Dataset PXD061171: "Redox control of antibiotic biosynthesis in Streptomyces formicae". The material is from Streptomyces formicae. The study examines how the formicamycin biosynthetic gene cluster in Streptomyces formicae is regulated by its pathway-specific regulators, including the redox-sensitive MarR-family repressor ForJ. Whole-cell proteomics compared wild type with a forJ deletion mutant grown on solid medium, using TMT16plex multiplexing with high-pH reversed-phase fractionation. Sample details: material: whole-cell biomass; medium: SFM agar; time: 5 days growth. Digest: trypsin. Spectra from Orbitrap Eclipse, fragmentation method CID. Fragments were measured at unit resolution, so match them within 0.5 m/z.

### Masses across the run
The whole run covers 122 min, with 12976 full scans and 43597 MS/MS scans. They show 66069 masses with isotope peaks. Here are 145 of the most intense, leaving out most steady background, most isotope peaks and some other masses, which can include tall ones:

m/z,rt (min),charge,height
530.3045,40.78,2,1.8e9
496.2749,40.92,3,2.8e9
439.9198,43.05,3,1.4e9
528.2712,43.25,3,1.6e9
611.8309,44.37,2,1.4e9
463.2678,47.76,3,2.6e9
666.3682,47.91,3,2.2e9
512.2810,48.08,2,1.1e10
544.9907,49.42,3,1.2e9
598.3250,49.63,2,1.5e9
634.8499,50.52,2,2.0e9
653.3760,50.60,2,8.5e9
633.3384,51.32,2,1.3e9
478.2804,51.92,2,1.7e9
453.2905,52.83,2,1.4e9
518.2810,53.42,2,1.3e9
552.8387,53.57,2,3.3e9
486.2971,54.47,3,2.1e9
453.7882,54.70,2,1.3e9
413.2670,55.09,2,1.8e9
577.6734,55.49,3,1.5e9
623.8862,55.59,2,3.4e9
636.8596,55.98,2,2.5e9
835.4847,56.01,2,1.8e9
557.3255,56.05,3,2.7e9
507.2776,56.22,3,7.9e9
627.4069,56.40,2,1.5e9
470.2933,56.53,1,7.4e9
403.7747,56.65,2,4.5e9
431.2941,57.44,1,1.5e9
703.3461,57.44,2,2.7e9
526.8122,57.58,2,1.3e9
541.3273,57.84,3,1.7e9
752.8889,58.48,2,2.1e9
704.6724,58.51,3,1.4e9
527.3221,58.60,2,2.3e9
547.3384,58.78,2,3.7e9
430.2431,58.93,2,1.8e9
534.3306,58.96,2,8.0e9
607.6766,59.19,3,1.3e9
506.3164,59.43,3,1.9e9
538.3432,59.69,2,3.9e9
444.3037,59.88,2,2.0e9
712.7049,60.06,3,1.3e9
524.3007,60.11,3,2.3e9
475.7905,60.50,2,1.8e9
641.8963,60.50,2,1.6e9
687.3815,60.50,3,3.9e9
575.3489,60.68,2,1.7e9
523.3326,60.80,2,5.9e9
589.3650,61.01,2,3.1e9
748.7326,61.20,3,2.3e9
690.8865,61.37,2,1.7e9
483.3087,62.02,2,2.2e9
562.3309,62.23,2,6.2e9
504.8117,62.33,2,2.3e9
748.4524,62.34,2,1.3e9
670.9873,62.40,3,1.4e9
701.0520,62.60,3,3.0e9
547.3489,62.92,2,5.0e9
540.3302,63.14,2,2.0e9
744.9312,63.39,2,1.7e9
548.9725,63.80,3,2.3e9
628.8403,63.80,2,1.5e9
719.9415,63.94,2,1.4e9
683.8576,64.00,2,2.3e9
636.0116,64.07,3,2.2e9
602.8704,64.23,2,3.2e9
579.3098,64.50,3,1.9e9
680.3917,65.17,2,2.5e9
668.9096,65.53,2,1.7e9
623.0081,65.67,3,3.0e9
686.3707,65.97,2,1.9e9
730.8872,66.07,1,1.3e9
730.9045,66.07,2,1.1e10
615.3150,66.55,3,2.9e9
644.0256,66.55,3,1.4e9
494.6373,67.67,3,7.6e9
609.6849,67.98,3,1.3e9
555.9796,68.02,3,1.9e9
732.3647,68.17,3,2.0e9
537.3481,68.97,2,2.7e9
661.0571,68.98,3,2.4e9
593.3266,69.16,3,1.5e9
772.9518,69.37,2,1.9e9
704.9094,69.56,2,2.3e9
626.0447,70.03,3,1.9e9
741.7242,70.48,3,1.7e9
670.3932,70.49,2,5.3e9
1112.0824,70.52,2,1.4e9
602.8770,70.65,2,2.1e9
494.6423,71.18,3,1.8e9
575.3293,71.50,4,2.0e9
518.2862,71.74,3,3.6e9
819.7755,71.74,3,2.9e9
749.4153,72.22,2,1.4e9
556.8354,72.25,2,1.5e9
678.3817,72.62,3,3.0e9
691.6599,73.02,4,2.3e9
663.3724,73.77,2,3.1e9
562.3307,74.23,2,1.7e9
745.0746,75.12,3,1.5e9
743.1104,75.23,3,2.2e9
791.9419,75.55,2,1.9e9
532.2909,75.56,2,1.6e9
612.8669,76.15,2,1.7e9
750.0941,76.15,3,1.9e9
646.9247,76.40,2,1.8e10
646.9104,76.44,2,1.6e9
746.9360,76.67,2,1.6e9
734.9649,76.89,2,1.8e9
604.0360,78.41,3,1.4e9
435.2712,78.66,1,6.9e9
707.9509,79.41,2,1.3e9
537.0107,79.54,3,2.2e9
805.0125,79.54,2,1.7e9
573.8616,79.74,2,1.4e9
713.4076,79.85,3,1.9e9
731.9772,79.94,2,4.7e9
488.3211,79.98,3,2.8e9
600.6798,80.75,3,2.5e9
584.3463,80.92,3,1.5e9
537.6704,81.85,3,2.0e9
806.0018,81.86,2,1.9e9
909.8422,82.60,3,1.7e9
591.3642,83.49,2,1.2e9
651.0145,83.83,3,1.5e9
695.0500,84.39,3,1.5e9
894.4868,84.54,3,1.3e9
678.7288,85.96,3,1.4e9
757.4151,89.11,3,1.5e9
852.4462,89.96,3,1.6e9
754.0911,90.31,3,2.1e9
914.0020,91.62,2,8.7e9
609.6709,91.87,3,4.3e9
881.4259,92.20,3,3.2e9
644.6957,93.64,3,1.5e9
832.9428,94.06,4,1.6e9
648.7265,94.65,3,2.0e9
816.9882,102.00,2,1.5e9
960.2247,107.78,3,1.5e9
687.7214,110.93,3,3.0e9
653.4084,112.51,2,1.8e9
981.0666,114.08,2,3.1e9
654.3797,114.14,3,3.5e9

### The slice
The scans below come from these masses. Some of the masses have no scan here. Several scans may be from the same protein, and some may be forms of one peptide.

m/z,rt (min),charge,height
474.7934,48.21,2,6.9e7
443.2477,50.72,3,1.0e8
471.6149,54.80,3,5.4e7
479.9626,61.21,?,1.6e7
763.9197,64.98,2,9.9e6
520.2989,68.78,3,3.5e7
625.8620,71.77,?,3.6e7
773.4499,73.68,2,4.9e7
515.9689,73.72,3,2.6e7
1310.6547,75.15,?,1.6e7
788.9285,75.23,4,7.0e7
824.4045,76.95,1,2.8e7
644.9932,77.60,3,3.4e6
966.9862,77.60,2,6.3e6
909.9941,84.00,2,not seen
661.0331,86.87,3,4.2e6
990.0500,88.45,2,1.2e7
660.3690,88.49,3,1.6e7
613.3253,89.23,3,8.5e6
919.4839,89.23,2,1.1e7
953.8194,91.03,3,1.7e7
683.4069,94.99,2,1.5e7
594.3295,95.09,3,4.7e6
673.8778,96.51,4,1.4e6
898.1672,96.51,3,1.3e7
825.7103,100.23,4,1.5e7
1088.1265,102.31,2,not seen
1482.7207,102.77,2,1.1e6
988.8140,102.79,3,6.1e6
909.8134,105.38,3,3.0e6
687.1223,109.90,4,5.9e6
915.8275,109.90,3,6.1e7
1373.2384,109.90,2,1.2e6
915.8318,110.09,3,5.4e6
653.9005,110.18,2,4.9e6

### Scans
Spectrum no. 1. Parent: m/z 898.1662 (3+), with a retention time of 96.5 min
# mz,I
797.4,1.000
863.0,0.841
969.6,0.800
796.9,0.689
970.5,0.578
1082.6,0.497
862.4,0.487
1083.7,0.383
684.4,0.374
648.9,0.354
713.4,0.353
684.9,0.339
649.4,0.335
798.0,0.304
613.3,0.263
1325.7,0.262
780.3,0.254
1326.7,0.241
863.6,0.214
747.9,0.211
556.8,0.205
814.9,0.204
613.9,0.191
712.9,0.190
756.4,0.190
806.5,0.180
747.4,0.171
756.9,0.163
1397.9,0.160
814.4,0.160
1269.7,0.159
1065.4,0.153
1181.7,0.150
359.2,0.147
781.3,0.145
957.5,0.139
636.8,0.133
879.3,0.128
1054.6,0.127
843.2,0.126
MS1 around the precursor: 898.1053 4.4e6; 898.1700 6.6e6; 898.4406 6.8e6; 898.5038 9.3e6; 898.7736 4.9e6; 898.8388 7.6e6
Top hit: (+304.21)-ALVEHEELAAGSVLPLLADDAVR
Estimated confidence: good, 90%
Source protein: Regulatory protein (KY5_5833, A0A291QGL9)
Peaks accounted for:
m/z 556.8: b7++
m/z 613.3: b8++
m/z 648.9: b9++
m/z 684.4: b10++
m/z 712.9: b11++
m/z 747.4: b12-H2O++
m/z 756.4: b12++
m/z 796.9: b13-H2O++
m/z 862.4: b14++
m/z 969.6: y9
m/z 970.5: y9 M+1
m/z 1082.6: y10
m/z 1083.7: y10 M+1
m/z 1181.7: y11
m/z 1325.7: y13
m/z 1326.7: y13 M+1

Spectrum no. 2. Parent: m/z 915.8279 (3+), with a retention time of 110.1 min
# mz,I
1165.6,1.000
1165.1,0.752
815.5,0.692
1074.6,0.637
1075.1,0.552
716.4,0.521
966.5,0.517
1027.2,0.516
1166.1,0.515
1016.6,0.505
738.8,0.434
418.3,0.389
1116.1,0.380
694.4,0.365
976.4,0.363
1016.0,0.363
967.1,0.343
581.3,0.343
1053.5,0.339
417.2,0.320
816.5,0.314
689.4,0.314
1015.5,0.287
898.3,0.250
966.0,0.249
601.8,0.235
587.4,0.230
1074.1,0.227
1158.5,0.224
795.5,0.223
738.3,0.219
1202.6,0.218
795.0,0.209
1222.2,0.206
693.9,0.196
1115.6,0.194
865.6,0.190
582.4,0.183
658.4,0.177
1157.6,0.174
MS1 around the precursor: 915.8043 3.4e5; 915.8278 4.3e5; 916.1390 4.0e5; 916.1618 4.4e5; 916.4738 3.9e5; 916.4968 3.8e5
Top hit: (+304.21)-ITPAESLGELADC(+57.02)GLVVEAVLER
Estimated confidence: good, 90%
Source protein: 3-hydroxyacyl-CoA dehydrogenase PaaC (KY5_4117, A0A291QCF9)
Peaks accounted for:
m/z 417.2: y3
m/z 418.3: b1
m/z 587.4: y5
m/z 658.4: b10++
m/z 693.9: b11++
m/z 716.4: y6
m/z 815.5: y7
m/z 865.6: y16++
m/z 966.5: b16++
m/z 1016.0: b17++
m/z 1016.6: b7
m/z 1116.1: b19++
m/z 1202.6: b9

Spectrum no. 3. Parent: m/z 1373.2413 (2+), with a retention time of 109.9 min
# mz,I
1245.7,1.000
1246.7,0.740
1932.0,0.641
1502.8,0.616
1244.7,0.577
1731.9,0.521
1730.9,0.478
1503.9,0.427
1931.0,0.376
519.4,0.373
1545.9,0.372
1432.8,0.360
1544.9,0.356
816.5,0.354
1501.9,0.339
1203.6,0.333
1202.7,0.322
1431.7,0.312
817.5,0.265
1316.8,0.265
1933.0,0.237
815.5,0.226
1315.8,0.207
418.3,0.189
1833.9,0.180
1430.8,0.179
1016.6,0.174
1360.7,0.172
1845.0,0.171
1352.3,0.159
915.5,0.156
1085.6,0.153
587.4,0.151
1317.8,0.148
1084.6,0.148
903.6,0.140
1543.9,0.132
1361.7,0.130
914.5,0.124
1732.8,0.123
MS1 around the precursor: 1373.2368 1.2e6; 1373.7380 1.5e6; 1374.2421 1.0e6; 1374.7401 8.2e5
The same neutral mass as scan 2, in a different charge state and at about the same time. Shared peaks include scan 2's b1, b7, b9, y5 and y7.
Top hit: (+304.21)-ITPAESLGELADC(+57.02)GLVVEAVLER
Estimated confidence: firm, 99%
Source protein: 3-hydroxyacyl-CoA dehydrogenase PaaC (KY5_4117, A0A291QCF9)
Peaks accounted for:
m/z 418.3: b1
m/z 519.4: b2
m/z 587.4: y5
m/z 815.5: y7
m/z 816.5: b5
m/z 903.6: b6
m/z 914.5: y8
m/z 1016.6: b7
m/z 1084.6: y10
m/z 1202.7: b9
m/z 1244.7: y11
m/z 1315.8: b10
m/z 1430.8: y13
m/z 1501.9: b12
m/z 1543.9: y14
m/z 1931.0: b16

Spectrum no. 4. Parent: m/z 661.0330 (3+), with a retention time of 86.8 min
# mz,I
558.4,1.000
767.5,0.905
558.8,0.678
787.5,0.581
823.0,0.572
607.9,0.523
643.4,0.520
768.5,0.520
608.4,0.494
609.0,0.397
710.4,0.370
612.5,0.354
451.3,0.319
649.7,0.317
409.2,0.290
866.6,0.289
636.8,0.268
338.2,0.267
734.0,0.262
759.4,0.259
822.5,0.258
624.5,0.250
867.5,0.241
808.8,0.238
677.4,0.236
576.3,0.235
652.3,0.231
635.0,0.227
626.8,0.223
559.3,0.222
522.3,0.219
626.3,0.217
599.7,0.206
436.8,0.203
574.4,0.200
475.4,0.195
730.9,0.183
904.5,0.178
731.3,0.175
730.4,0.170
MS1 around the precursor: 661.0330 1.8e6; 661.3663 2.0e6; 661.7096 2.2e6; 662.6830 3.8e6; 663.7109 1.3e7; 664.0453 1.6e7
Top hit: (+304.21)-AVVGQLNEVGGMLAYR
Estimated confidence: firm, 99%
Source protein: Cys-tRNA(Pro) deacylase YbaK (KY5_7694, A0A291QMD5)
Peaks accounted for:
m/z 338.2: y2
m/z 409.2: y3
m/z 475.4: b2
m/z 522.3: y4
m/z 558.4: b8++
m/z 574.4: b3
m/z 607.9: b9++
m/z 636.8: b10++
m/z 710.4: y6
m/z 730.9: b12++
m/z 759.4: b5
m/z 767.5: y7
m/z 768.5: y7 M+1
m/z 822.5: b14++
m/z 866.6: y8

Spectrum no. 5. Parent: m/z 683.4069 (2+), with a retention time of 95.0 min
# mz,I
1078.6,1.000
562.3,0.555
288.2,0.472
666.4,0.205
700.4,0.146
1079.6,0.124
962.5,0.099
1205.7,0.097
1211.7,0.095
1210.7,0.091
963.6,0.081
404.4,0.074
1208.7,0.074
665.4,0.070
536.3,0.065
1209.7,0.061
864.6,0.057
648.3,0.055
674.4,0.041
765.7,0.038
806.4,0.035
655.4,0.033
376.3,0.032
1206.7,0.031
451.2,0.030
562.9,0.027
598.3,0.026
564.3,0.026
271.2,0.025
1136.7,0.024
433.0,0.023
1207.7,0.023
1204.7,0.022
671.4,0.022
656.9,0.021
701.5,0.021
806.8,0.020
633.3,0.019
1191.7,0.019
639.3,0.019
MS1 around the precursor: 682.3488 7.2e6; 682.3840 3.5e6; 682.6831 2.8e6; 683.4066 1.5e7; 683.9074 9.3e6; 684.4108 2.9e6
Top hit: (+304.21)-VFDVVVDLR
Estimated confidence: firm, 99%
Source protein: dTDP-4-dehydrorhamnose 3,5-epimerase (KY5_0148c, A0A291Q0Z2)
Peaks accounted for:
m/z 271.2: y2-NH3
m/z 288.2: y2
m/z 376.3: a1
m/z 404.4: b1
m/z 648.3: b3-H2O
m/z 666.4: b3
m/z 674.4: precursor-H2O++
m/z 700.4: y6
m/z 701.5: y6 M+1
m/z 864.6: b5
m/z 962.5: y8
m/z 1078.6: b7
m/z 1079.6: b7 M+1
m/z 1191.7: b8

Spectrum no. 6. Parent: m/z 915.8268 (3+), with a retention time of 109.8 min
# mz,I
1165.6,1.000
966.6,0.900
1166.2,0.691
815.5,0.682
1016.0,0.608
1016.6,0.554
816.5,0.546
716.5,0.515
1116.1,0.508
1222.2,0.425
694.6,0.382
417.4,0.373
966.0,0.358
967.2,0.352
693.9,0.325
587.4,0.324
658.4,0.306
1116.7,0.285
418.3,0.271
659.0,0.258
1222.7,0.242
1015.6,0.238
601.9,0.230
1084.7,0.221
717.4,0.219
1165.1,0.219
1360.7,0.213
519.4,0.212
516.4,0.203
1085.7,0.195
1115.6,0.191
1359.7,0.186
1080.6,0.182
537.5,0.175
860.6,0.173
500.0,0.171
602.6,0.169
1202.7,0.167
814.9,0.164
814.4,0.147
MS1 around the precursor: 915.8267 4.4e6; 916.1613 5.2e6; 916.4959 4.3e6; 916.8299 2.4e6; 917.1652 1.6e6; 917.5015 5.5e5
The same precursor as scan 2 and at about the same time. The peaks in common include that scan's b9, b11++, b17++, b19++, y3, y5, y6 and y7.
Top hit: (+304.21)-ITPAESLGELADC(+57.02)GLVVEAVLER
Estimated confidence: firm, 99%
Source protein: 3-hydroxyacyl-CoA dehydrogenase PaaC (KY5_4117, A0A291QCF9)
Peaks accounted for:
m/z 417.4: y3
m/z 516.4: y4
m/z 519.4: b2
m/z 537.5: b8++
m/z 587.4: y5
m/z 601.9: b9++
m/z 693.9: b11++
m/z 716.5: y6
m/z 717.4: y6 M+1
m/z 815.5: y7
m/z 1016.0: b17++
m/z 1016.6: b7
m/z 1080.6: b18++
m/z 1084.7: y10
m/z 1115.6: b19++
m/z 1202.7: b9
m/z 1359.7: y12

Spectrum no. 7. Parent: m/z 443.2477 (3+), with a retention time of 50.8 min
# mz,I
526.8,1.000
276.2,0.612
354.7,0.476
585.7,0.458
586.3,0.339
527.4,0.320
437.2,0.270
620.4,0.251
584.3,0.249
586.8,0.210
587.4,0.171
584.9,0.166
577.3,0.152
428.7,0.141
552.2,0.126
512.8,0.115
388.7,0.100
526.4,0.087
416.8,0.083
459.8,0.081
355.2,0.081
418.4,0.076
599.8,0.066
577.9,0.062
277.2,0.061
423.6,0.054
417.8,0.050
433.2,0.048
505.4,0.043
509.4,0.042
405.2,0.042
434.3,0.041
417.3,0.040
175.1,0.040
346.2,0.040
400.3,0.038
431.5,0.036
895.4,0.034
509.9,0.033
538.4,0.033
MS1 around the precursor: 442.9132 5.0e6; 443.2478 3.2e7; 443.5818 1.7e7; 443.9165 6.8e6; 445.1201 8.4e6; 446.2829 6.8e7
Top hit: (+304.21)-LSDRFETR
Estimated confidence: firm, 99%
Source protein: Chromosome (Plasmid) partitioning protein ParB (KY5_4056c, A0A291QC70)
Peaks accounted for:
m/z 175.1: y1
m/z 276.2: y2
m/z 354.7: y5++
m/z 388.7: b4++
m/z 405.2: y3
m/z 418.4: b1
m/z 437.2: precursor-H2O+++
m/z 505.4: b2
m/z 526.8: b6++
m/z 552.2: y4
m/z 577.3: b7++
m/z 620.4: b3

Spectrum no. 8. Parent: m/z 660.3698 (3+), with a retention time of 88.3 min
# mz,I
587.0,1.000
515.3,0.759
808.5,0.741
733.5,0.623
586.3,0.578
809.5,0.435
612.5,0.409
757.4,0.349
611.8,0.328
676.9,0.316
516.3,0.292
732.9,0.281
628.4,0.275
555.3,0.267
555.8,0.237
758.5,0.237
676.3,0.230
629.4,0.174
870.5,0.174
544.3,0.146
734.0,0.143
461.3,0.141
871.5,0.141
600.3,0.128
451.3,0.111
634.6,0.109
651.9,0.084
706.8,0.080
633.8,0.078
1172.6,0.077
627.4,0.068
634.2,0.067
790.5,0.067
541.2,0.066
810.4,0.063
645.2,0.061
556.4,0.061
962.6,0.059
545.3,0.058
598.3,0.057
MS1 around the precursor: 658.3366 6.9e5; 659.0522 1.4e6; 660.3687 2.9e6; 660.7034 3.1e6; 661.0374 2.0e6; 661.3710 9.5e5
Top hit: (+304.21)-GVPSYPGFIELPSGVR
Estimated confidence: firm, 99%
Source protein: 3-hydroxyacyl-CoA dehydrogenase PaaC (KY5_4117, A0A291QCF9)
Peaks accounted for:
m/z 461.3: b2
m/z 515.3: y5
m/z 516.3: y5 M+1
m/z 555.3: b8++
m/z 586.3: y11++
m/z 611.8: b9++
m/z 627.4: b4-H2O
m/z 628.4: y6
m/z 676.3: b10++
m/z 732.9: b11++
m/z 757.4: y7
m/z 790.5: b5-H2O
m/z 808.5: b5
m/z 870.5: y8
m/z 962.6: b7

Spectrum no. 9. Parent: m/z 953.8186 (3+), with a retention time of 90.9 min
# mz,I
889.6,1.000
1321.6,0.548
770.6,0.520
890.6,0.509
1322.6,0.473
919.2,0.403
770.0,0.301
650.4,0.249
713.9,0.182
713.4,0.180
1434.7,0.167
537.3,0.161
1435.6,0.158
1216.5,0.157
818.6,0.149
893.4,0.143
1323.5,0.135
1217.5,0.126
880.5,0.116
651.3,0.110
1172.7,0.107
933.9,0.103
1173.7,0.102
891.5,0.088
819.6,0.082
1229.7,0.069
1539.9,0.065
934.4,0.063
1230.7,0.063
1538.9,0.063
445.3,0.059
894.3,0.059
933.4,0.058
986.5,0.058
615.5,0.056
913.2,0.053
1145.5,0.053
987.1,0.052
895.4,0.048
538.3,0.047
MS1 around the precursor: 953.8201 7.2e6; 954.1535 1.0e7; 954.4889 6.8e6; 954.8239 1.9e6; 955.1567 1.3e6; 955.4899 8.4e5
Top hit: (+304.21)-ILSSLAPGEGPVLPSGSVEDSEEQAS
Estimated confidence: good, 90%
Source protein: Chromosome (Plasmid) partitioning protein ParB (KY5_4056c, A0A291QC70)
Peaks accounted for:
m/z 445.3: b6++
m/z 615.5: b10++
m/z 650.4: y6
m/z 651.3: y6 M+1
m/z 770.0: b13++
m/z 818.6: b5
m/z 819.6: b5 M+1
m/z 889.6: b6
m/z 933.9: b17++
m/z 1172.7: b9
m/z 1229.7: b10
m/z 1230.7: b10 M+1
m/z 1321.6: y13
m/z 1322.6: y13 M+1
m/z 1434.7: y14
m/z 1435.6: y14 M+1
m/z 1538.9: b13
m/z 1539.9: b13 M+1

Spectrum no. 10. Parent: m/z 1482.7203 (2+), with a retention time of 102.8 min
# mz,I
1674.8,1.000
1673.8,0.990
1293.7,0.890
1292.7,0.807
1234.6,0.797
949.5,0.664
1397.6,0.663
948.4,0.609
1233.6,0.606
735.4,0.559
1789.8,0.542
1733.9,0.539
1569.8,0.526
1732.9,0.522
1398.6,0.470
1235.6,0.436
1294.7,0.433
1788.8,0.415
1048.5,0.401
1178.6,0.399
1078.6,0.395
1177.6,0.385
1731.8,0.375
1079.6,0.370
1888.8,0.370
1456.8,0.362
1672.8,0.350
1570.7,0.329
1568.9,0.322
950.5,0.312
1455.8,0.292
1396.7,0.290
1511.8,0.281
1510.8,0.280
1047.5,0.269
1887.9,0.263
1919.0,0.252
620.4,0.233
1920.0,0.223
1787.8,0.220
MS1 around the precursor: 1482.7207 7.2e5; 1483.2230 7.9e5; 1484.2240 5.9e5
Top hit: (+304.21)-TVDDLTEVDYLYWVGC(+57.02)AGALEDR
Estimated confidence: firm, 99%
Source protein: Iron-sulfur-binding reductase (KY5_4231c, A0A291QC13)
Peaks accounted for:
m/z 620.4: b3
m/z 735.4: b4
m/z 948.4: y9
m/z 949.5: b6
m/z 950.5: b6 M+1
m/z 1047.5: y10
m/z 1078.6: b7
m/z 1177.6: b8
m/z 1233.6: y11
m/z 1292.7: b9
m/z 1396.7: y12
m/z 1455.8: b10
m/z 1568.9: b11
m/z 1672.8: y14
m/z 1731.8: b12
m/z 1787.8: y15

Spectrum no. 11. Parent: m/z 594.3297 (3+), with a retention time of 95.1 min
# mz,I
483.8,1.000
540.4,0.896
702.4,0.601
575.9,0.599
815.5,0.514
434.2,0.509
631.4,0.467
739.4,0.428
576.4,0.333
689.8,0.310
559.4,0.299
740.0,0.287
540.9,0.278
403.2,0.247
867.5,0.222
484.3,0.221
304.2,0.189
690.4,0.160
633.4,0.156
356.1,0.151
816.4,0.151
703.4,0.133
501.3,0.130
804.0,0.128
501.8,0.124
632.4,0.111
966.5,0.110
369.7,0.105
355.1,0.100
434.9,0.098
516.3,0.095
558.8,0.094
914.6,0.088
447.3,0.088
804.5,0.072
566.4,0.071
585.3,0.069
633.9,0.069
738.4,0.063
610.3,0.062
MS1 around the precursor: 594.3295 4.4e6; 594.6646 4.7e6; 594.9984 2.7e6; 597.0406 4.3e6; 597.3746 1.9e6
Top hit: (+304.21)-AAYQEVIADLVER
Estimated confidence: firm, 99%
Source protein: Aspartate racemase (KY5_3235c, A0A291Q9U4)
Peaks accounted for:
m/z 304.2: y2
m/z 369.7: b4++
m/z 403.2: y3
m/z 434.2: b5++
m/z 447.3: b2
m/z 483.8: b6++
m/z 516.3: y4
m/z 540.4: b7++
m/z 575.9: b8++
m/z 610.3: b3
m/z 631.4: y5
m/z 632.4: y5 M+1
m/z 633.4: b9++
m/z 689.8: b10++
m/z 702.4: y6
m/z 738.4: b4
m/z 739.4: b11++
m/z 804.0: b12++
m/z 815.5: y7
m/z 816.4: y7 M+1
m/z 867.5: b5
m/z 914.6: y8
m/z 966.5: b6

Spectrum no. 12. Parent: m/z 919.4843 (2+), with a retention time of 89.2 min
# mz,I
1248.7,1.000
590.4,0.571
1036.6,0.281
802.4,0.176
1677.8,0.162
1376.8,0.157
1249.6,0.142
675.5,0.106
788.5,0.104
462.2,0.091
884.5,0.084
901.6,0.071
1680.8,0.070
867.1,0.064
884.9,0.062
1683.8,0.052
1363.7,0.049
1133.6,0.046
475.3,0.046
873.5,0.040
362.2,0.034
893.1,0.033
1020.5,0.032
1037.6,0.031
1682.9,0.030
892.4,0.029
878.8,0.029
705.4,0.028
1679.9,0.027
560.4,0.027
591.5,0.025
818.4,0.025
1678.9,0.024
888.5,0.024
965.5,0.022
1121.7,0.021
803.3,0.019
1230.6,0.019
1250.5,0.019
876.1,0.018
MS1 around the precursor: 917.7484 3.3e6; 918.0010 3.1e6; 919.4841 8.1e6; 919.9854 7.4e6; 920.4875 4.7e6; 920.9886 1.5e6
Top hit: (+304.21)-GLDPDAFIQDSLSR
Estimated confidence: firm, 99%
Source protein: dTDP-4-dehydrorhamnose 3,5-epimerase (KY5_0148c, A0A291Q0Z2)
Peaks accounted for:
m/z 362.2: b1
m/z 462.2: y4
m/z 475.3: b2
m/z 560.4: y5-NH3
m/z 590.4: b3
m/z 591.5: b3 M+1
m/z 705.4: y6
m/z 802.4: b5
m/z 803.3: b5 M+1
m/z 818.4: y7
m/z 873.5: b6
m/z 965.5: y8
m/z 1020.5: b7
m/z 1036.6: y9
m/z 1037.6: y9 M+1
m/z 1230.6: y11-H2O
m/z 1248.7: y11
m/z 1249.6: y11 M+1
m/z 1363.7: y12
m/z 1376.8: b10

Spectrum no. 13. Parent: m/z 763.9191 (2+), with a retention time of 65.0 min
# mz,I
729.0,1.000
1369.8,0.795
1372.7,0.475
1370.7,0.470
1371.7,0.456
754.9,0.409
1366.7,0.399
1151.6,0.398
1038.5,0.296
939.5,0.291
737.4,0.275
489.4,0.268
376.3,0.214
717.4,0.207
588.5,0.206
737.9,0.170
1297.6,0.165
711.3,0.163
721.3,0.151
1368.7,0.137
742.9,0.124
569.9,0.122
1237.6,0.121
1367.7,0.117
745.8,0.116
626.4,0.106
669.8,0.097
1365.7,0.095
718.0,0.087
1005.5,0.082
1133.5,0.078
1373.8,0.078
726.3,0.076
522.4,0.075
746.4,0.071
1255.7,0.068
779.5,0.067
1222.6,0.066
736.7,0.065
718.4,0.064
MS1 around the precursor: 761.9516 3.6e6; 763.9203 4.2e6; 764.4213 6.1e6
Top hit: (+304.21)-AIVC(+57.02)GSISYPR
Estimated confidence: firm, 99%
Source protein: Serine hydroxymethyltransferase (glyA, A0A291QFB8)
Peaks accounted for:
m/z 376.3: b1
m/z 489.4: b2
m/z 522.4: y4
m/z 588.5: b3
m/z 754.9: precursor-H2O++
m/z 779.5: y7
m/z 939.5: y8
m/z 1005.5: b7
m/z 1038.5: y9
m/z 1133.5: y10-H2O
m/z 1151.6: y10
m/z 1237.6: b9-H2O
m/z 1255.7: b9

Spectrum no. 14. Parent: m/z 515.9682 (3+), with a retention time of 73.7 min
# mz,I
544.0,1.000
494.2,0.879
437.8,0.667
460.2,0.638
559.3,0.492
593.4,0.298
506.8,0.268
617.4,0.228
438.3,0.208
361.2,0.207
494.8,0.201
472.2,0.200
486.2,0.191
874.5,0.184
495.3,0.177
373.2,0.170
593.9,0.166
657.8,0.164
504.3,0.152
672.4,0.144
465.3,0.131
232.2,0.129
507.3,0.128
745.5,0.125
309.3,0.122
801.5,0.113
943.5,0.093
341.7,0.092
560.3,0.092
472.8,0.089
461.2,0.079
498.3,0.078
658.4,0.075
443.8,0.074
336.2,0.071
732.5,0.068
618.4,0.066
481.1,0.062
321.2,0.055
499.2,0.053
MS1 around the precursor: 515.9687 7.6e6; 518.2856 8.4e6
Top hit: (+304.21)-QALQELVVEGR
Estimated confidence: firm, 99%
Source protein: HTH-type transcriptional repressor DasR (KY5_5358c, A0A291QFT6)
Peaks accounted for:
m/z 232.2: y2
m/z 309.3: b3++
m/z 361.2: y3
m/z 373.2: b4++
m/z 437.8: b5++
m/z 460.2: y4
m/z 461.2: y4 M+1
m/z 465.3: y8++
m/z 494.2: b6++
m/z 504.3: b2
m/z 544.0: b7++
m/z 559.3: y5
m/z 560.3: y5 M+1
m/z 593.4: b8++
m/z 617.4: b3
m/z 618.4: b3 M+1
m/z 657.8: b9++
m/z 672.4: y6
m/z 745.5: b4
m/z 801.5: y7
m/z 874.5: b5

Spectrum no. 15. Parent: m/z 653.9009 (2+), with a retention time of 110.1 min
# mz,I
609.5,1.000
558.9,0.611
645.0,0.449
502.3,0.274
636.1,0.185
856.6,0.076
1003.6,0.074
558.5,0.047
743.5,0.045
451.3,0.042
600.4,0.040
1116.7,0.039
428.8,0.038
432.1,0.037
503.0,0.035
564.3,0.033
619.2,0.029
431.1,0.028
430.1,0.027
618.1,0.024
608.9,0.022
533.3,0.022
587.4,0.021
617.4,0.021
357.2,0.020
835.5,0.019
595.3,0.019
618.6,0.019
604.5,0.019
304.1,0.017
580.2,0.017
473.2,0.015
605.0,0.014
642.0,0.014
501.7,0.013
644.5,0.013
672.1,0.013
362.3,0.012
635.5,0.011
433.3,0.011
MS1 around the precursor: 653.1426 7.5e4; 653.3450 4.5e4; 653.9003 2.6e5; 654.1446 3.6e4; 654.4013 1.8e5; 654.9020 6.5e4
Top hit: (+304.21)-DIPIIFLTA
Estimated confidence: good, 90%
Source protein: Putative two-component system response regulator (KY5_5877, A0A291QHH9)
Peaks accounted for:
m/z 451.3: y4
m/z 502.3: b6++
m/z 533.3: b2
m/z 564.3: y5
m/z 645.0: precursor-H2O++
m/z 743.5: b4
m/z 856.6: b5
m/z 1003.6: b6
m/z 1116.7: b7

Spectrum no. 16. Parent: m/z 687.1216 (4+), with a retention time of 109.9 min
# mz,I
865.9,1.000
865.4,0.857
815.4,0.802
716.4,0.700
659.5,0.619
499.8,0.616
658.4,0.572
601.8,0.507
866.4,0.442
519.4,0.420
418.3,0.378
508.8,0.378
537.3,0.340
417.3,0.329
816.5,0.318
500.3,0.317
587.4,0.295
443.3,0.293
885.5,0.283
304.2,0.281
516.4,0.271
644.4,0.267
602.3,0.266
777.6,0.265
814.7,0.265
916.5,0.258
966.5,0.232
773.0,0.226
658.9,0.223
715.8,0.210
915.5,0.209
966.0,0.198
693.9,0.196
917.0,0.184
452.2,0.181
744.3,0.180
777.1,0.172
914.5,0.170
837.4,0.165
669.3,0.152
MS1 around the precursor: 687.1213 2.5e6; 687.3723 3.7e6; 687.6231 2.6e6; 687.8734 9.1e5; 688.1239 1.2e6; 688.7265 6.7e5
The same neutral mass as scan 6, at another charge and at about the same time. Shared peaks include that scan's b2, b11++, y3, y4, y5, y6 and y7.
Top hit: (+304.21)-ITPAESLGELADC(+57.02)GLVVEAVLER
Estimated confidence: firm, 99%
Source protein: 3-hydroxyacyl-CoA dehydrogenase PaaC (KY5_4117, A0A291QCF9)
Peaks accounted for:
m/z 304.2: y2
m/z 417.3: y3
m/z 418.3: b1
m/z 452.2: b6++
m/z 516.4: y4
m/z 519.4: b2
m/z 587.4: y5
m/z 693.9: b11++
m/z 715.8: y13++
m/z 716.4: y6
m/z 815.4: y7
m/z 837.4: y15++
m/z 865.9: y16++
m/z 885.5: b6-H2O
m/z 914.5: y8
m/z 916.5: b15++
m/z 966.5: b16++

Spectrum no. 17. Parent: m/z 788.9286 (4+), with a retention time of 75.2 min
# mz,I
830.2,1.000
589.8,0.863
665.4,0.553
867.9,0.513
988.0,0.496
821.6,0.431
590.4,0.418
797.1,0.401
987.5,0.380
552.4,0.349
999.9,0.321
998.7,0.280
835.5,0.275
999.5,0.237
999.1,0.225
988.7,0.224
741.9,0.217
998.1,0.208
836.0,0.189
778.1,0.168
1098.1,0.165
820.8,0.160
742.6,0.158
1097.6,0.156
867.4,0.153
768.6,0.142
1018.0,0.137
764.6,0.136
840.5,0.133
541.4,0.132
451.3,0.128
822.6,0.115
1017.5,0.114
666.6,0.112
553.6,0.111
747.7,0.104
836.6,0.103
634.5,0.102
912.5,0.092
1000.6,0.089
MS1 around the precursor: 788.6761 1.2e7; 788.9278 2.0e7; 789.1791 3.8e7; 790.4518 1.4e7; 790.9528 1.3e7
Top hit: (+304.21)-TVEIC(+57.02)RDGYASLPGPLC(+57.02)HGVITK(+304.21) with an M+1 precursor
Estimated confidence: firm, 99%
Source protein: N-acetylmuramoyl-L-alanine amidase domain-containing protein (KY5_5376c, A0A291QFY1)
Peaks accounted for:
m/z 451.3: y1
m/z 552.4: y2
m/z 553.6: y2 M+1
m/z 589.8: b7++
m/z 634.5: b3
m/z 665.4: y3
m/z 666.6: y3 M+1
m/z 741.9: y11++
m/z 747.7: b4 or y4-NH3
m/z 764.6: y4
m/z 778.1: b18+++
m/z 797.1: b19+++
m/z 821.6: y5
m/z 822.6: y5 M+1
m/z 830.2: b20+++
m/z 835.5: b12++
m/z 867.9: b21+++
m/z 912.5: b14++
m/z 988.0: y16++
m/z 1018.0: b16++
m/z 1097.6: b17++

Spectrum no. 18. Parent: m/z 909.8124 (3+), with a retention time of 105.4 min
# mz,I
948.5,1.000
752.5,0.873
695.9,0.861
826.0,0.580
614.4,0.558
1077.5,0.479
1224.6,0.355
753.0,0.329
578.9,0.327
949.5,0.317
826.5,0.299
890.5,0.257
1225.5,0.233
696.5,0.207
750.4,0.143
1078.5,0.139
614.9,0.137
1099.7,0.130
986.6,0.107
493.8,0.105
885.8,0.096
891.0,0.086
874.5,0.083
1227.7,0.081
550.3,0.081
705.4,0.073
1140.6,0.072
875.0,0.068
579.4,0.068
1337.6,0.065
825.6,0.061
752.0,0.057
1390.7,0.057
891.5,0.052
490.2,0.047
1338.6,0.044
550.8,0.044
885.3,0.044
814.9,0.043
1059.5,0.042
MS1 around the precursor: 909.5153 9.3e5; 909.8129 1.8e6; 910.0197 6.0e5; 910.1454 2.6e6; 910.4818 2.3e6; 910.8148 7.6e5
Top hit: (+304.21)-ATEVPAILGAYLFEPTPYADER
Estimated confidence: good, 90%
Source protein: dTDP-4-dehydrorhamnose 3,5-epimerase (KY5_0148c, A0A291Q0Z2)
Peaks accounted for:
m/z 490.2: y4
m/z 493.8: b7++
m/z 550.3: b8++
m/z 578.9: b9++
m/z 614.4: b10++
m/z 695.9: b11++
m/z 705.4: b4
m/z 750.4: y6
m/z 752.5: b12++
m/z 814.9: y14++
m/z 826.0: b13++
m/z 890.5: b14++
m/z 948.5: y8
m/z 949.5: y8 M+1
m/z 986.6: b7
m/z 1059.5: y9-H2O
m/z 1077.5: y9
m/z 1078.5: y9 M+1
m/z 1099.7: b8
m/z 1224.6: y10
m/z 1225.5: y10 M+1
m/z 1227.7: b10
m/z 1337.6: y11
m/z 1338.6: y11 M+1
m/z 1390.7: b11

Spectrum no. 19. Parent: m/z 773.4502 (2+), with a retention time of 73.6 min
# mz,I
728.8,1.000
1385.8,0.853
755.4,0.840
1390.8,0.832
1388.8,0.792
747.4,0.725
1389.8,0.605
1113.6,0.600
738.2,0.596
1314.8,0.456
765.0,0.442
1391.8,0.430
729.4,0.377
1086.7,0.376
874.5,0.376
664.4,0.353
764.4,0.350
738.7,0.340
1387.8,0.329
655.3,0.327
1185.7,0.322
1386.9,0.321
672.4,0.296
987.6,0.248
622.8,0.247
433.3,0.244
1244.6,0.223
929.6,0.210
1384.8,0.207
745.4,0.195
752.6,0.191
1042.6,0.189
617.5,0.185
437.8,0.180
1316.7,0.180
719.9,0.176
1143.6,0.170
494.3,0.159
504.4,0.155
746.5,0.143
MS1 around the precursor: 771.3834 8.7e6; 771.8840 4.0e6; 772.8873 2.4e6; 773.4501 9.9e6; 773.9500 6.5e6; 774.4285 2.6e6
Same neutral mass as scan 14, in a different charge state and at about the same time. Shared peaks include that scan's b2, b3, b4, b5 and y6.
Top hit: (+304.21)-QALQELVVEGR
Estimated confidence: firm, 99%
Source protein: HTH-type transcriptional repressor DasR (KY5_5358c, A0A291QFT6)
Peaks accounted for:
m/z 433.3: b1
m/z 504.4: b2
m/z 617.5: b3
m/z 672.4: y6
m/z 745.4: b4
m/z 764.4: precursor-H2O++
m/z 874.5: b5
m/z 929.6: y8
m/z 987.6: b6
m/z 1042.6: y9
m/z 1086.7: b7
m/z 1113.6: y10
m/z 1185.7: b8
m/z 1314.8: b9

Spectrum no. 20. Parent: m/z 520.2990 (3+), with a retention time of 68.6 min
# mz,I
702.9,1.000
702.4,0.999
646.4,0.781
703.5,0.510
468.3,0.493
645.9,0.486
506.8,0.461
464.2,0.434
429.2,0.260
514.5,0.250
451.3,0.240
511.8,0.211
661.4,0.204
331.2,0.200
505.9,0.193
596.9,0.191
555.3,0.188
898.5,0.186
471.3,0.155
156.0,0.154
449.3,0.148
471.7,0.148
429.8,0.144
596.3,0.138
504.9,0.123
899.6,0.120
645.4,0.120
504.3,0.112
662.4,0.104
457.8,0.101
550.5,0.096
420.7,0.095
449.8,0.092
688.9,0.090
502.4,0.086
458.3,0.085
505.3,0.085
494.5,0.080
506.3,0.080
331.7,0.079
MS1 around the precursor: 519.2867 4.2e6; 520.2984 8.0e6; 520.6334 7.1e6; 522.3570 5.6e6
Top hit: (+304.21)-GPWGPVHGVVIH
Estimated confidence: firm, 99%
Source protein: N-acetylmuramoyl-L-alanine amidase domain-containing protein (KY5_5376c, A0A291QFY1)
Peaks accounted for:
m/z 156.0: y1
m/z 331.2: y6++
m/z 429.2: y8++
m/z 449.3: y4-H2O
m/z 449.8: b6++
m/z 457.8: y9++
m/z 514.5: precursor-H2O+++
m/z 596.3: b9++
m/z 645.4: b3
m/z 645.9: b10++
m/z 661.4: y6
m/z 662.4: y6 M+1
m/z 702.4: b4 or b11++
m/z 898.5: b6
m/z 899.6: b6 M+1

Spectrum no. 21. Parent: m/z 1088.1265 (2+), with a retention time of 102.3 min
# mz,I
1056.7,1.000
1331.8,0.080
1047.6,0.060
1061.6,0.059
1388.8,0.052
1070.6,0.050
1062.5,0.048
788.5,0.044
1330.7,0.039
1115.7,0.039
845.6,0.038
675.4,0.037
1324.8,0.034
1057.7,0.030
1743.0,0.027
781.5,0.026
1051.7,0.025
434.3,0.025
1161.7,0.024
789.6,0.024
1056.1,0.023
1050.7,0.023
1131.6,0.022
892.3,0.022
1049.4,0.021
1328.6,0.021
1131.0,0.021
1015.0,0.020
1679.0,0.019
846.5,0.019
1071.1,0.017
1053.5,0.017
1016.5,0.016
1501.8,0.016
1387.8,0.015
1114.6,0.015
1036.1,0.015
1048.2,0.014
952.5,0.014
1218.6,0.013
Top hit: (+304.21)-EAGLLGTDVGLPM(+15.99)LLLSR
Estimated confidence: good, 90%
Source protein: HTH-type transcriptional repressor DasR (KY5_5358c, A0A291QFT6)
Peaks accounted for:
m/z 434.3: b1
m/z 675.4: b4
m/z 788.5: b5
m/z 789.6: b5 M+1
m/z 1061.6: b8
m/z 1062.5: b8 M+1
m/z 1114.6: y10
m/z 1387.8: y13

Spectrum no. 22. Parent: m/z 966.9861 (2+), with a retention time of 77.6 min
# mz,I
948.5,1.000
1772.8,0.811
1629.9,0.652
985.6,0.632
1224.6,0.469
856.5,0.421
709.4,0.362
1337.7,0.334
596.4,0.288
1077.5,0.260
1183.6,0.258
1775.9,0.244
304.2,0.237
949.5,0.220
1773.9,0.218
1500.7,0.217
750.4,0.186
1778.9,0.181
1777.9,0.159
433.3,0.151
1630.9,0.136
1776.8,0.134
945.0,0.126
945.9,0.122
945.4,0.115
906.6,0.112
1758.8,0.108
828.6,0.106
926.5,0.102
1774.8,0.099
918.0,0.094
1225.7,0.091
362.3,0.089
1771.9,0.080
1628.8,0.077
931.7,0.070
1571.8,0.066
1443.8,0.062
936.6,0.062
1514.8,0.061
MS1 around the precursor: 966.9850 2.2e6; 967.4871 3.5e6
Relative to scan 18, this peptide measures about 794.46 Da lighter. Recurring here: scan 18's y6, y8, y9, y10 and y11. Shifted by that mass: that scan's b10 to 433.3 (b2 here), b11 to 596.4 (b3 here).
Top hit: (+304.21)-GAYLFEPTPYADER
Estimated confidence: firm, 99%
Source protein: dTDP-4-dehydrorhamnose 3,5-epimerase (KY5_0148c, A0A291Q0Z2)
Peaks accounted for:
m/z 304.2: y2
m/z 362.3: b1
m/z 433.3: b2
m/z 596.4: b3
m/z 709.4: b4
m/z 750.4: y6
m/z 828.6: a5
m/z 856.5: b5
m/z 948.5: y8
m/z 949.5: y8 M+1
m/z 985.6: b6
m/z 1077.5: y9
m/z 1183.6: b8
m/z 1224.6: y10
m/z 1225.7: y10 M+1
m/z 1337.7: y11
m/z 1443.8: b10
m/z 1500.7: y12
m/z 1514.8: b11
m/z 1571.8: y13
m/z 1629.9: b12
m/z 1630.9: b12 M+1
m/z 1758.8: b13

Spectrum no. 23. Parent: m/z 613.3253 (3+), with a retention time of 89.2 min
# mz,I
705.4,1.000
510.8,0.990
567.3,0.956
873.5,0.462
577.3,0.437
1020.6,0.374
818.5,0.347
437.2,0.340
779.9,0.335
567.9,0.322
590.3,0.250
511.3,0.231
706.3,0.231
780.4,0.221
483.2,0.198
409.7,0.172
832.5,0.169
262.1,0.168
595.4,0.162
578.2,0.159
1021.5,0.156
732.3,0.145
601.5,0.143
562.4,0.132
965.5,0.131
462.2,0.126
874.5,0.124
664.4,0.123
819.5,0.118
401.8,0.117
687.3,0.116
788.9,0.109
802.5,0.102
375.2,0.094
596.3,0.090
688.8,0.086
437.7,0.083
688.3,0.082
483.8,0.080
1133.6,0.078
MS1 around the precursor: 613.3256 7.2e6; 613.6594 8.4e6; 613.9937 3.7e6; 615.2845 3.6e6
Same neutral mass as scan 12, in a different charge state and at about the same time. Recurring here: scan 12's b3, b5, b6, b7, y4, y6, y7 and y8.
Top hit: (+304.21)-GLDPDAFIQDSLSR
Estimated confidence: firm, 99%
Source protein: dTDP-4-dehydrorhamnose 3,5-epimerase (KY5_0148c, A0A291Q0Z2)
Peaks accounted for:
m/z 262.1: y2
m/z 375.2: y3
m/z 409.7: y7++
m/z 437.2: b6++
m/z 462.2: y4
m/z 483.2: y8++
m/z 510.8: b7++
m/z 562.4: a3
m/z 567.3: b8++
m/z 577.3: y5
m/z 578.2: y5 M+1
m/z 590.3: b3
m/z 687.3: b4 or y6-H2O
m/z 688.8: b10++
m/z 705.4: y6
m/z 706.3: y6 M+1
m/z 732.3: b11++
m/z 779.9: b12-H2O++
m/z 788.9: b12++
m/z 802.5: b5
m/z 818.5: y7
m/z 819.5: y7 M+1
m/z 832.5: b13++
m/z 873.5: b6
m/z 874.5: b6 M+1
m/z 965.5: y8
m/z 1020.6: b7
m/z 1021.5: b7 M+1
m/z 1133.6: b8

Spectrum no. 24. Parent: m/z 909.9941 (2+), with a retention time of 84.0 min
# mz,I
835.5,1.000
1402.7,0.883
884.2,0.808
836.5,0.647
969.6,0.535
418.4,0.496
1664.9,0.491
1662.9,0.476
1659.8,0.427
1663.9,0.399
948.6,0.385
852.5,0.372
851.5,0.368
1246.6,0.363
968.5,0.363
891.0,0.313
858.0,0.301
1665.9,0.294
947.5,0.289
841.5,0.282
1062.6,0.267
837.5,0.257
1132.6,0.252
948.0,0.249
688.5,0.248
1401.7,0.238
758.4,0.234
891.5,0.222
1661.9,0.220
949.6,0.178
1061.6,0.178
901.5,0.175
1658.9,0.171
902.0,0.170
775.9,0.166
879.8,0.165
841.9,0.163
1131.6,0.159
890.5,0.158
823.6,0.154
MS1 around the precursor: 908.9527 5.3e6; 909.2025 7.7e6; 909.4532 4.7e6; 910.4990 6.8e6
Top hit: (+304.21)-LGVNYPLGPGEWGR
Estimated confidence: good, 90%
Source protein: 3-hydroxyacyl-CoA dehydrogenase PaaC (KY5_4117, A0A291QCF9)
Peaks accounted for:
m/z 418.4: b1 or y3
m/z 688.5: b4
m/z 758.4: y7
m/z 823.6: a5
m/z 851.5: b5
m/z 948.6: b6
m/z 949.6: b6 M+1
m/z 968.5: y9
m/z 1061.6: b7
m/z 1131.6: y10
m/z 1401.7: y13

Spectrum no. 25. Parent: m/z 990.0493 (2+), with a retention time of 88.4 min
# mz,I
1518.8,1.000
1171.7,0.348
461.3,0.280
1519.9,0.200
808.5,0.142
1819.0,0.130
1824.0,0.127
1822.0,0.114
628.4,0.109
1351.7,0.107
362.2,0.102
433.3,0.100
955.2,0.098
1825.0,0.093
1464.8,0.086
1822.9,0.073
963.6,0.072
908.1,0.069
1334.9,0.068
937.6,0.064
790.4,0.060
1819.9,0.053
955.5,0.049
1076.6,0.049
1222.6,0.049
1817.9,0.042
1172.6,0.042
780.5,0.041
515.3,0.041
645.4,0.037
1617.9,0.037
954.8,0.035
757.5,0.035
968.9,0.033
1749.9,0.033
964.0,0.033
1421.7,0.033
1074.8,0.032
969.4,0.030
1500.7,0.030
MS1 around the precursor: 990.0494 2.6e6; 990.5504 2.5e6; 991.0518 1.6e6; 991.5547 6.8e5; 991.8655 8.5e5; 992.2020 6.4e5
The same neutral mass as scan 8, in a different charge state and at about the same time. The peaks in common include scan 8's b2, b5, y5, y6 and y7.
Top hit: (+304.21)-GVPSYPGFIELPSGVR
Estimated confidence: firm, 99%
Source protein: 3-hydroxyacyl-CoA dehydrogenase PaaC (KY5_4117, A0A291QCF9)
Peaks accounted for:
m/z 362.2: b1
m/z 433.3: a2
m/z 461.3: b2
m/z 515.3: y5
m/z 628.4: y6
m/z 645.4: b4
m/z 757.5: y7
m/z 780.5: a5
m/z 790.4: b5-H2O
m/z 808.5: b5
m/z 1074.8: y10
m/z 1171.7: y11
m/z 1172.6: y11 M+1
m/z 1222.6: b9
m/z 1351.7: b10
m/z 1421.7: y13
m/z 1464.8: b11
m/z 1500.7: y14-H2O
m/z 1518.8: y14
m/z 1519.9: y14 M+1
m/z 1617.9: y15

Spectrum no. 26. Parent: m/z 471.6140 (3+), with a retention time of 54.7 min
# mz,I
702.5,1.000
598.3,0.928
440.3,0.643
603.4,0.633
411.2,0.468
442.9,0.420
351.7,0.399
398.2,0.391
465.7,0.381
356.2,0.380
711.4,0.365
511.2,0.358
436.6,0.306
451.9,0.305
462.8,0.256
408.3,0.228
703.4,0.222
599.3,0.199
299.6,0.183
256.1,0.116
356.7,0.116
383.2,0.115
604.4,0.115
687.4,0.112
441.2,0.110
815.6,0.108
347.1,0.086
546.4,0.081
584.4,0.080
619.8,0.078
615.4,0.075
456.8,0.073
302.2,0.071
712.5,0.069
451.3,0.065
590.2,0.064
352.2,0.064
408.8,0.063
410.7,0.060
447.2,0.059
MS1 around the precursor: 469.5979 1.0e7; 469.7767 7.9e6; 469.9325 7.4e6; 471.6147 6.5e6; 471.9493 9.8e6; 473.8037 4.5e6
Top hit: (+304.21)-VAAGVLSAGHAR
Estimated confidence: firm, 99%
Source protein: Chromosome (Plasmid) partitioning protein ParB (KY5_4056c, A0A291QC70)
Peaks accounted for:
m/z 256.1: y5++
m/z 299.6: y6++
m/z 302.2: b4++
m/z 356.2: y7++
m/z 383.2: y3
m/z 408.3: b6++
m/z 440.3: y4
m/z 441.2: y4 M+1
m/z 442.9: b7-H2O++
m/z 451.9: b7++
m/z 465.7: precursor-H2O+++
m/z 511.2: y5
m/z 546.4: b3
m/z 584.4: b10++
m/z 598.3: y6
m/z 599.3: y6 M+1
m/z 603.4: b4
m/z 604.4: b4 M+1
m/z 619.8: b11++
m/z 702.5: b5
m/z 703.4: b5 M+1
m/z 711.4: y7
m/z 712.5: y7 M+1
m/z 815.6: b6

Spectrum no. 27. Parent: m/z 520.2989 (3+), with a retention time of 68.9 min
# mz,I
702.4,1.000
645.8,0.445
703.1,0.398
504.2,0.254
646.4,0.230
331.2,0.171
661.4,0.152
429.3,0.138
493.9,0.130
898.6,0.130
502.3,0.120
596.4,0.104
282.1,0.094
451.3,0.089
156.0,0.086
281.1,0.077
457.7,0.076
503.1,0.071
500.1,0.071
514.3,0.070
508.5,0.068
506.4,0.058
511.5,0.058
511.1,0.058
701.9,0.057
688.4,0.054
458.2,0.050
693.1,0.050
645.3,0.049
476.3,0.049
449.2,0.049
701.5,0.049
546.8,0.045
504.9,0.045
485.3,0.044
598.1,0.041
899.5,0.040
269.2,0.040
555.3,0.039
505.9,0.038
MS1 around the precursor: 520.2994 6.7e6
Same precursor as scan 20 and at about the same time. The peaks in common include scan 20's b6, b9++, b10++, y1, y6, y6++, y8++ and y9++.
Top hit: (+304.21)-GPWGPVHGVVIH
Estimated confidence: firm, 99%
Source protein: N-acetylmuramoyl-L-alanine amidase domain-containing protein (KY5_5376c, A0A291QFY1)
Peaks accounted for:
m/z 156.0: y1
m/z 269.2: y2
m/z 331.2: y6++
m/z 429.3: y8++
m/z 457.7: y9++
m/z 506.4: y5-H2O
m/z 546.8: b8++
m/z 596.4: b9++
m/z 645.3: b3
m/z 645.8: b10++
m/z 661.4: y6
m/z 702.4: b4 or b11++
m/z 898.6: b6
m/z 899.5: b6 M+1

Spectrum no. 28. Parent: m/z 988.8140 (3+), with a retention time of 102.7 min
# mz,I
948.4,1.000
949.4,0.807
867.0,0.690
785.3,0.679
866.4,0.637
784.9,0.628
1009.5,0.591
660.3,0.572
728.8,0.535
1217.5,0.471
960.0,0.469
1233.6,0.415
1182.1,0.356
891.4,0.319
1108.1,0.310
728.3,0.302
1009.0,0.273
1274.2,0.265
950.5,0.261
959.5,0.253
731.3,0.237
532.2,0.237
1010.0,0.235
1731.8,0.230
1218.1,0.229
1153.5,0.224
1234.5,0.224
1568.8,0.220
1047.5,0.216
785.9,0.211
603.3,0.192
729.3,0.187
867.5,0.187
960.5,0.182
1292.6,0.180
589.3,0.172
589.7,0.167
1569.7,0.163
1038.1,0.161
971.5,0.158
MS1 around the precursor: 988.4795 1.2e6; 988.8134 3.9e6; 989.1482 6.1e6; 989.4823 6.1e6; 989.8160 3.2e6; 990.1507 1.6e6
The same neutral mass as scan 10, at another charge and at about the same time. The peaks in common include that scan's b9, b11, b12, y9, y10 and y11.
Top hit: (+304.21)-TVDDLTEVDYLYWVGC(+57.02)AGALEDR
Estimated confidence: firm, 99%
Source protein: Iron-sulfur-binding reductase (KY5_4231c, A0A291QC13)
Peaks accounted for:
m/z 532.2: y4
m/z 603.3: y5
m/z 660.3: y6
m/z 728.3: b10++
m/z 731.3: y7
m/z 785.3: b11++
m/z 866.4: b12++
m/z 891.4: y8
m/z 948.4: y9
m/z 959.5: b13++
m/z 1047.5: y10
m/z 1153.5: b17++
m/z 1182.1: b18++
m/z 1217.5: b19++
m/z 1233.6: y11
m/z 1234.5: y11 M+1
m/z 1292.6: b9
m/z 1568.8: b11
m/z 1569.7: b11 M+1
m/z 1731.8: b12

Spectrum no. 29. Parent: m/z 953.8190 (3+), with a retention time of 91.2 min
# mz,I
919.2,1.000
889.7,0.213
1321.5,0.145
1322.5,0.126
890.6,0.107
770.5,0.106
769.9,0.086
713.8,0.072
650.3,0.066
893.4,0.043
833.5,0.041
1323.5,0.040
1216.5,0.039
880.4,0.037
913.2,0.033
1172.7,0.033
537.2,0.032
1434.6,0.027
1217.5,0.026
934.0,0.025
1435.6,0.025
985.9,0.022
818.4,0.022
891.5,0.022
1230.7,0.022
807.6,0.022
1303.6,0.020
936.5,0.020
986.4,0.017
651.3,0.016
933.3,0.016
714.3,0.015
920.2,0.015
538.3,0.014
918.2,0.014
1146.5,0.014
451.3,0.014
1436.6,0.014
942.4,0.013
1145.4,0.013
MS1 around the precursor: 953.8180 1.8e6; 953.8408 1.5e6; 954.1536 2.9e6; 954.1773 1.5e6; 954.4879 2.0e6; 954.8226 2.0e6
The same precursor as scan 9 and at about the same time. Shared peaks include that scan's b6, b9, b13++, b17++, y6, y13 and y14.
Top hit: (+304.21)-ILSSLAPGEGPVLPSGSVEDSEEQAS
Estimated confidence: good, 90%
Source protein: Chromosome (Plasmid) partitioning protein ParB (KY5_4056c, A0A291QC70)
Peaks accounted for:
m/z 650.3: y6
m/z 651.3: y6 M+1
m/z 769.9: b13++
m/z 889.7: b6
m/z 934.0: b17++
m/z 1172.7: b9
m/z 1303.6: y13-H2O
m/z 1321.5: y13
m/z 1322.5: y13 M+1
m/z 1434.6: y14
m/z 1435.6: y14 M+1

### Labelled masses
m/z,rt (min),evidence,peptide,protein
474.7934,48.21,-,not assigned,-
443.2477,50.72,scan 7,(+304.21)-LSDRFETR,Chromosome (Plasmid) partitioning protein ParB (A0A291QC70)
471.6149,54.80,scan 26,(+304.21)-VAAGVLSAGHAR,Chromosome (Plasmid) partitioning protein ParB (A0A291QC70)
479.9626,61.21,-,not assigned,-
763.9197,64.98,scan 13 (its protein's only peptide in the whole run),(+304.21)-AIVC(+57.02)GSISYPR,glyA (rests on one peptide)
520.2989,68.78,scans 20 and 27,(+304.21)-GPWGPVHGVVIH,N-acetylmuramoyl-L-alanine amidase domain-containing protein (A0A291QFY1)
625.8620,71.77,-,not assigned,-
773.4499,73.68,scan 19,(+304.21)-QALQELVVEGR,HTH-type transcriptional repressor DasR (A0A291QFT6)
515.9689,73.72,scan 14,(+304.21)-QALQELVVEGR,HTH-type transcriptional repressor DasR (A0A291QFT6)
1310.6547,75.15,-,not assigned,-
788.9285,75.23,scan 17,(+304.21)-TVEIC(+57.02)RDGYASLPGPLC(+57.02)HGVITK(+304.21) with an M+1 precursor,N-acetylmuramoyl-L-alanine amidase domain-containing protein (A0A291QFY1)
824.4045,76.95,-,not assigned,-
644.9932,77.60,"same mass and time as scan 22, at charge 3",(+304.21)-GAYLFEPTPYADER,"dTDP-4-dehydrorhamnose 3,5-epimerase (A0A291Q0Z2)"
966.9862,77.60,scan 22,(+304.21)-GAYLFEPTPYADER,"dTDP-4-dehydrorhamnose 3,5-epimerase (A0A291Q0Z2)"
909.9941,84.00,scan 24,(+304.21)-LGVNYPLGPGEWGR,3-hydroxyacyl-CoA dehydrogenase PaaC (A0A291QCF9)
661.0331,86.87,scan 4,(+304.21)-AVVGQLNEVGGMLAYR,Cys-tRNA(Pro) deacylase YbaK (A0A291QMD5)
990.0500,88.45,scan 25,(+304.21)-GVPSYPGFIELPSGVR,3-hydroxyacyl-CoA dehydrogenase PaaC (A0A291QCF9)
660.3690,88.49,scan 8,(+304.21)-GVPSYPGFIELPSGVR,3-hydroxyacyl-CoA dehydrogenase PaaC (A0A291QCF9)
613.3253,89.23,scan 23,(+304.21)-GLDPDAFIQDSLSR,"dTDP-4-dehydrorhamnose 3,5-epimerase (A0A291Q0Z2)"
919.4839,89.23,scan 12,(+304.21)-GLDPDAFIQDSLSR,"dTDP-4-dehydrorhamnose 3,5-epimerase (A0A291Q0Z2)"
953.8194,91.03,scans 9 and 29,(+304.21)-ILSSLAPGEGPVLPSGSVEDSEEQAS,Chromosome (Plasmid) partitioning protein ParB (A0A291QC70)
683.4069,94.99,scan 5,(+304.21)-VFDVVVDLR,"dTDP-4-dehydrorhamnose 3,5-epimerase (A0A291Q0Z2)"
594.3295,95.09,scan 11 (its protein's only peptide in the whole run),(+304.21)-AAYQEVIADLVER,Aspartate racemase (A0A291Q9U4) (rests on one peptide)
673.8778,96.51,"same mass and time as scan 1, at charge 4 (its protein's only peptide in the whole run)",(+304.21)-ALVEHEELAAGSVLPLLADDAVR,Regulatory protein (A0A291QGL9) (rests on one peptide)
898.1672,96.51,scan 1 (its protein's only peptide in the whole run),(+304.21)-ALVEHEELAAGSVLPLLADDAVR,Regulatory protein (A0A291QGL9) (rests on one peptide)
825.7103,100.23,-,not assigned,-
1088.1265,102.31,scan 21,(+304.21)-EAGLLGTDVGLPM(+15.99)LLLSR,HTH-type transcriptional repressor DasR (A0A291QFT6)
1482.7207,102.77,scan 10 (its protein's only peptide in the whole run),(+304.21)-TVDDLTEVDYLYWVGC(+57.02)AGALEDR,Iron-sulfur-binding reductase (A0A291QC13) (rests on one peptide)
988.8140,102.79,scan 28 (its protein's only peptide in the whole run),(+304.21)-TVDDLTEVDYLYWVGC(+57.02)AGALEDR,Iron-sulfur-binding reductase (A0A291QC13) (rests on one peptide)
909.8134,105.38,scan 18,(+304.21)-ATEVPAILGAYLFEPTPYADER,"dTDP-4-dehydrorhamnose 3,5-epimerase (A0A291Q0Z2)"
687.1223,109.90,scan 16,(+304.21)-ITPAESLGELADC(+57.02)GLVVEAVLER,3-hydroxyacyl-CoA dehydrogenase PaaC (A0A291QCF9)
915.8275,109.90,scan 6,(+304.21)-ITPAESLGELADC(+57.02)GLVVEAVLER,3-hydroxyacyl-CoA dehydrogenase PaaC (A0A291QCF9)
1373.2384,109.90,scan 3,(+304.21)-ITPAESLGELADC(+57.02)GLVVEAVLER,3-hydroxyacyl-CoA dehydrogenase PaaC (A0A291QCF9)
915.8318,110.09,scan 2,(+304.21)-ITPAESLGELADC(+57.02)GLVVEAVLER,3-hydroxyacyl-CoA dehydrogenase PaaC (A0A291QCF9)
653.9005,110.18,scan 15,(+304.21)-DIPIIFLTA,Putative two-component system response regulator (A0A291QHH9)

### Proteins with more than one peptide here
- Scans 2, 3, 6, 8, 16, 24 and 25: 3 peptides of 3-hydroxyacyl-CoA dehydrogenase PaaC (KY5_4117, A0A291QCF9). These scans cover residues 75-97, 336-351 and 451-464 of its 503 residues.
- Scans 5, 12, 18, 22 and 23: 4 peptides of dTDP-4-dehydrorhamnose 3,5-epimerase (KY5_0148c, A0A291Q0Z2). These scans cover residues 3-24, 40-53 and 81-89 of its 183 residues.
- Scans 7, 9, 26 and 29: 3 peptides of Chromosome (Plasmid) partitioning protein ParB (KY5_4056c, A0A291QC70). These scans cover residues 233-244, 309-316 and 341-366 of its 366 residues.
- Scans 14, 19 and 21: 2 peptides of HTH-type transcriptional repressor DasR (KY5_5358c, A0A291QFT6). These scans cover residues 69-79 and 210-227 of its 260 residues.
- Scans 17, 20 and 27: 2 peptides of N-acetylmuramoyl-L-alanine amidase domain-containing protein (KY5_5376c, A0A291QFY1). These scans cover residues 36-47 and 57-79 of its 196 residues.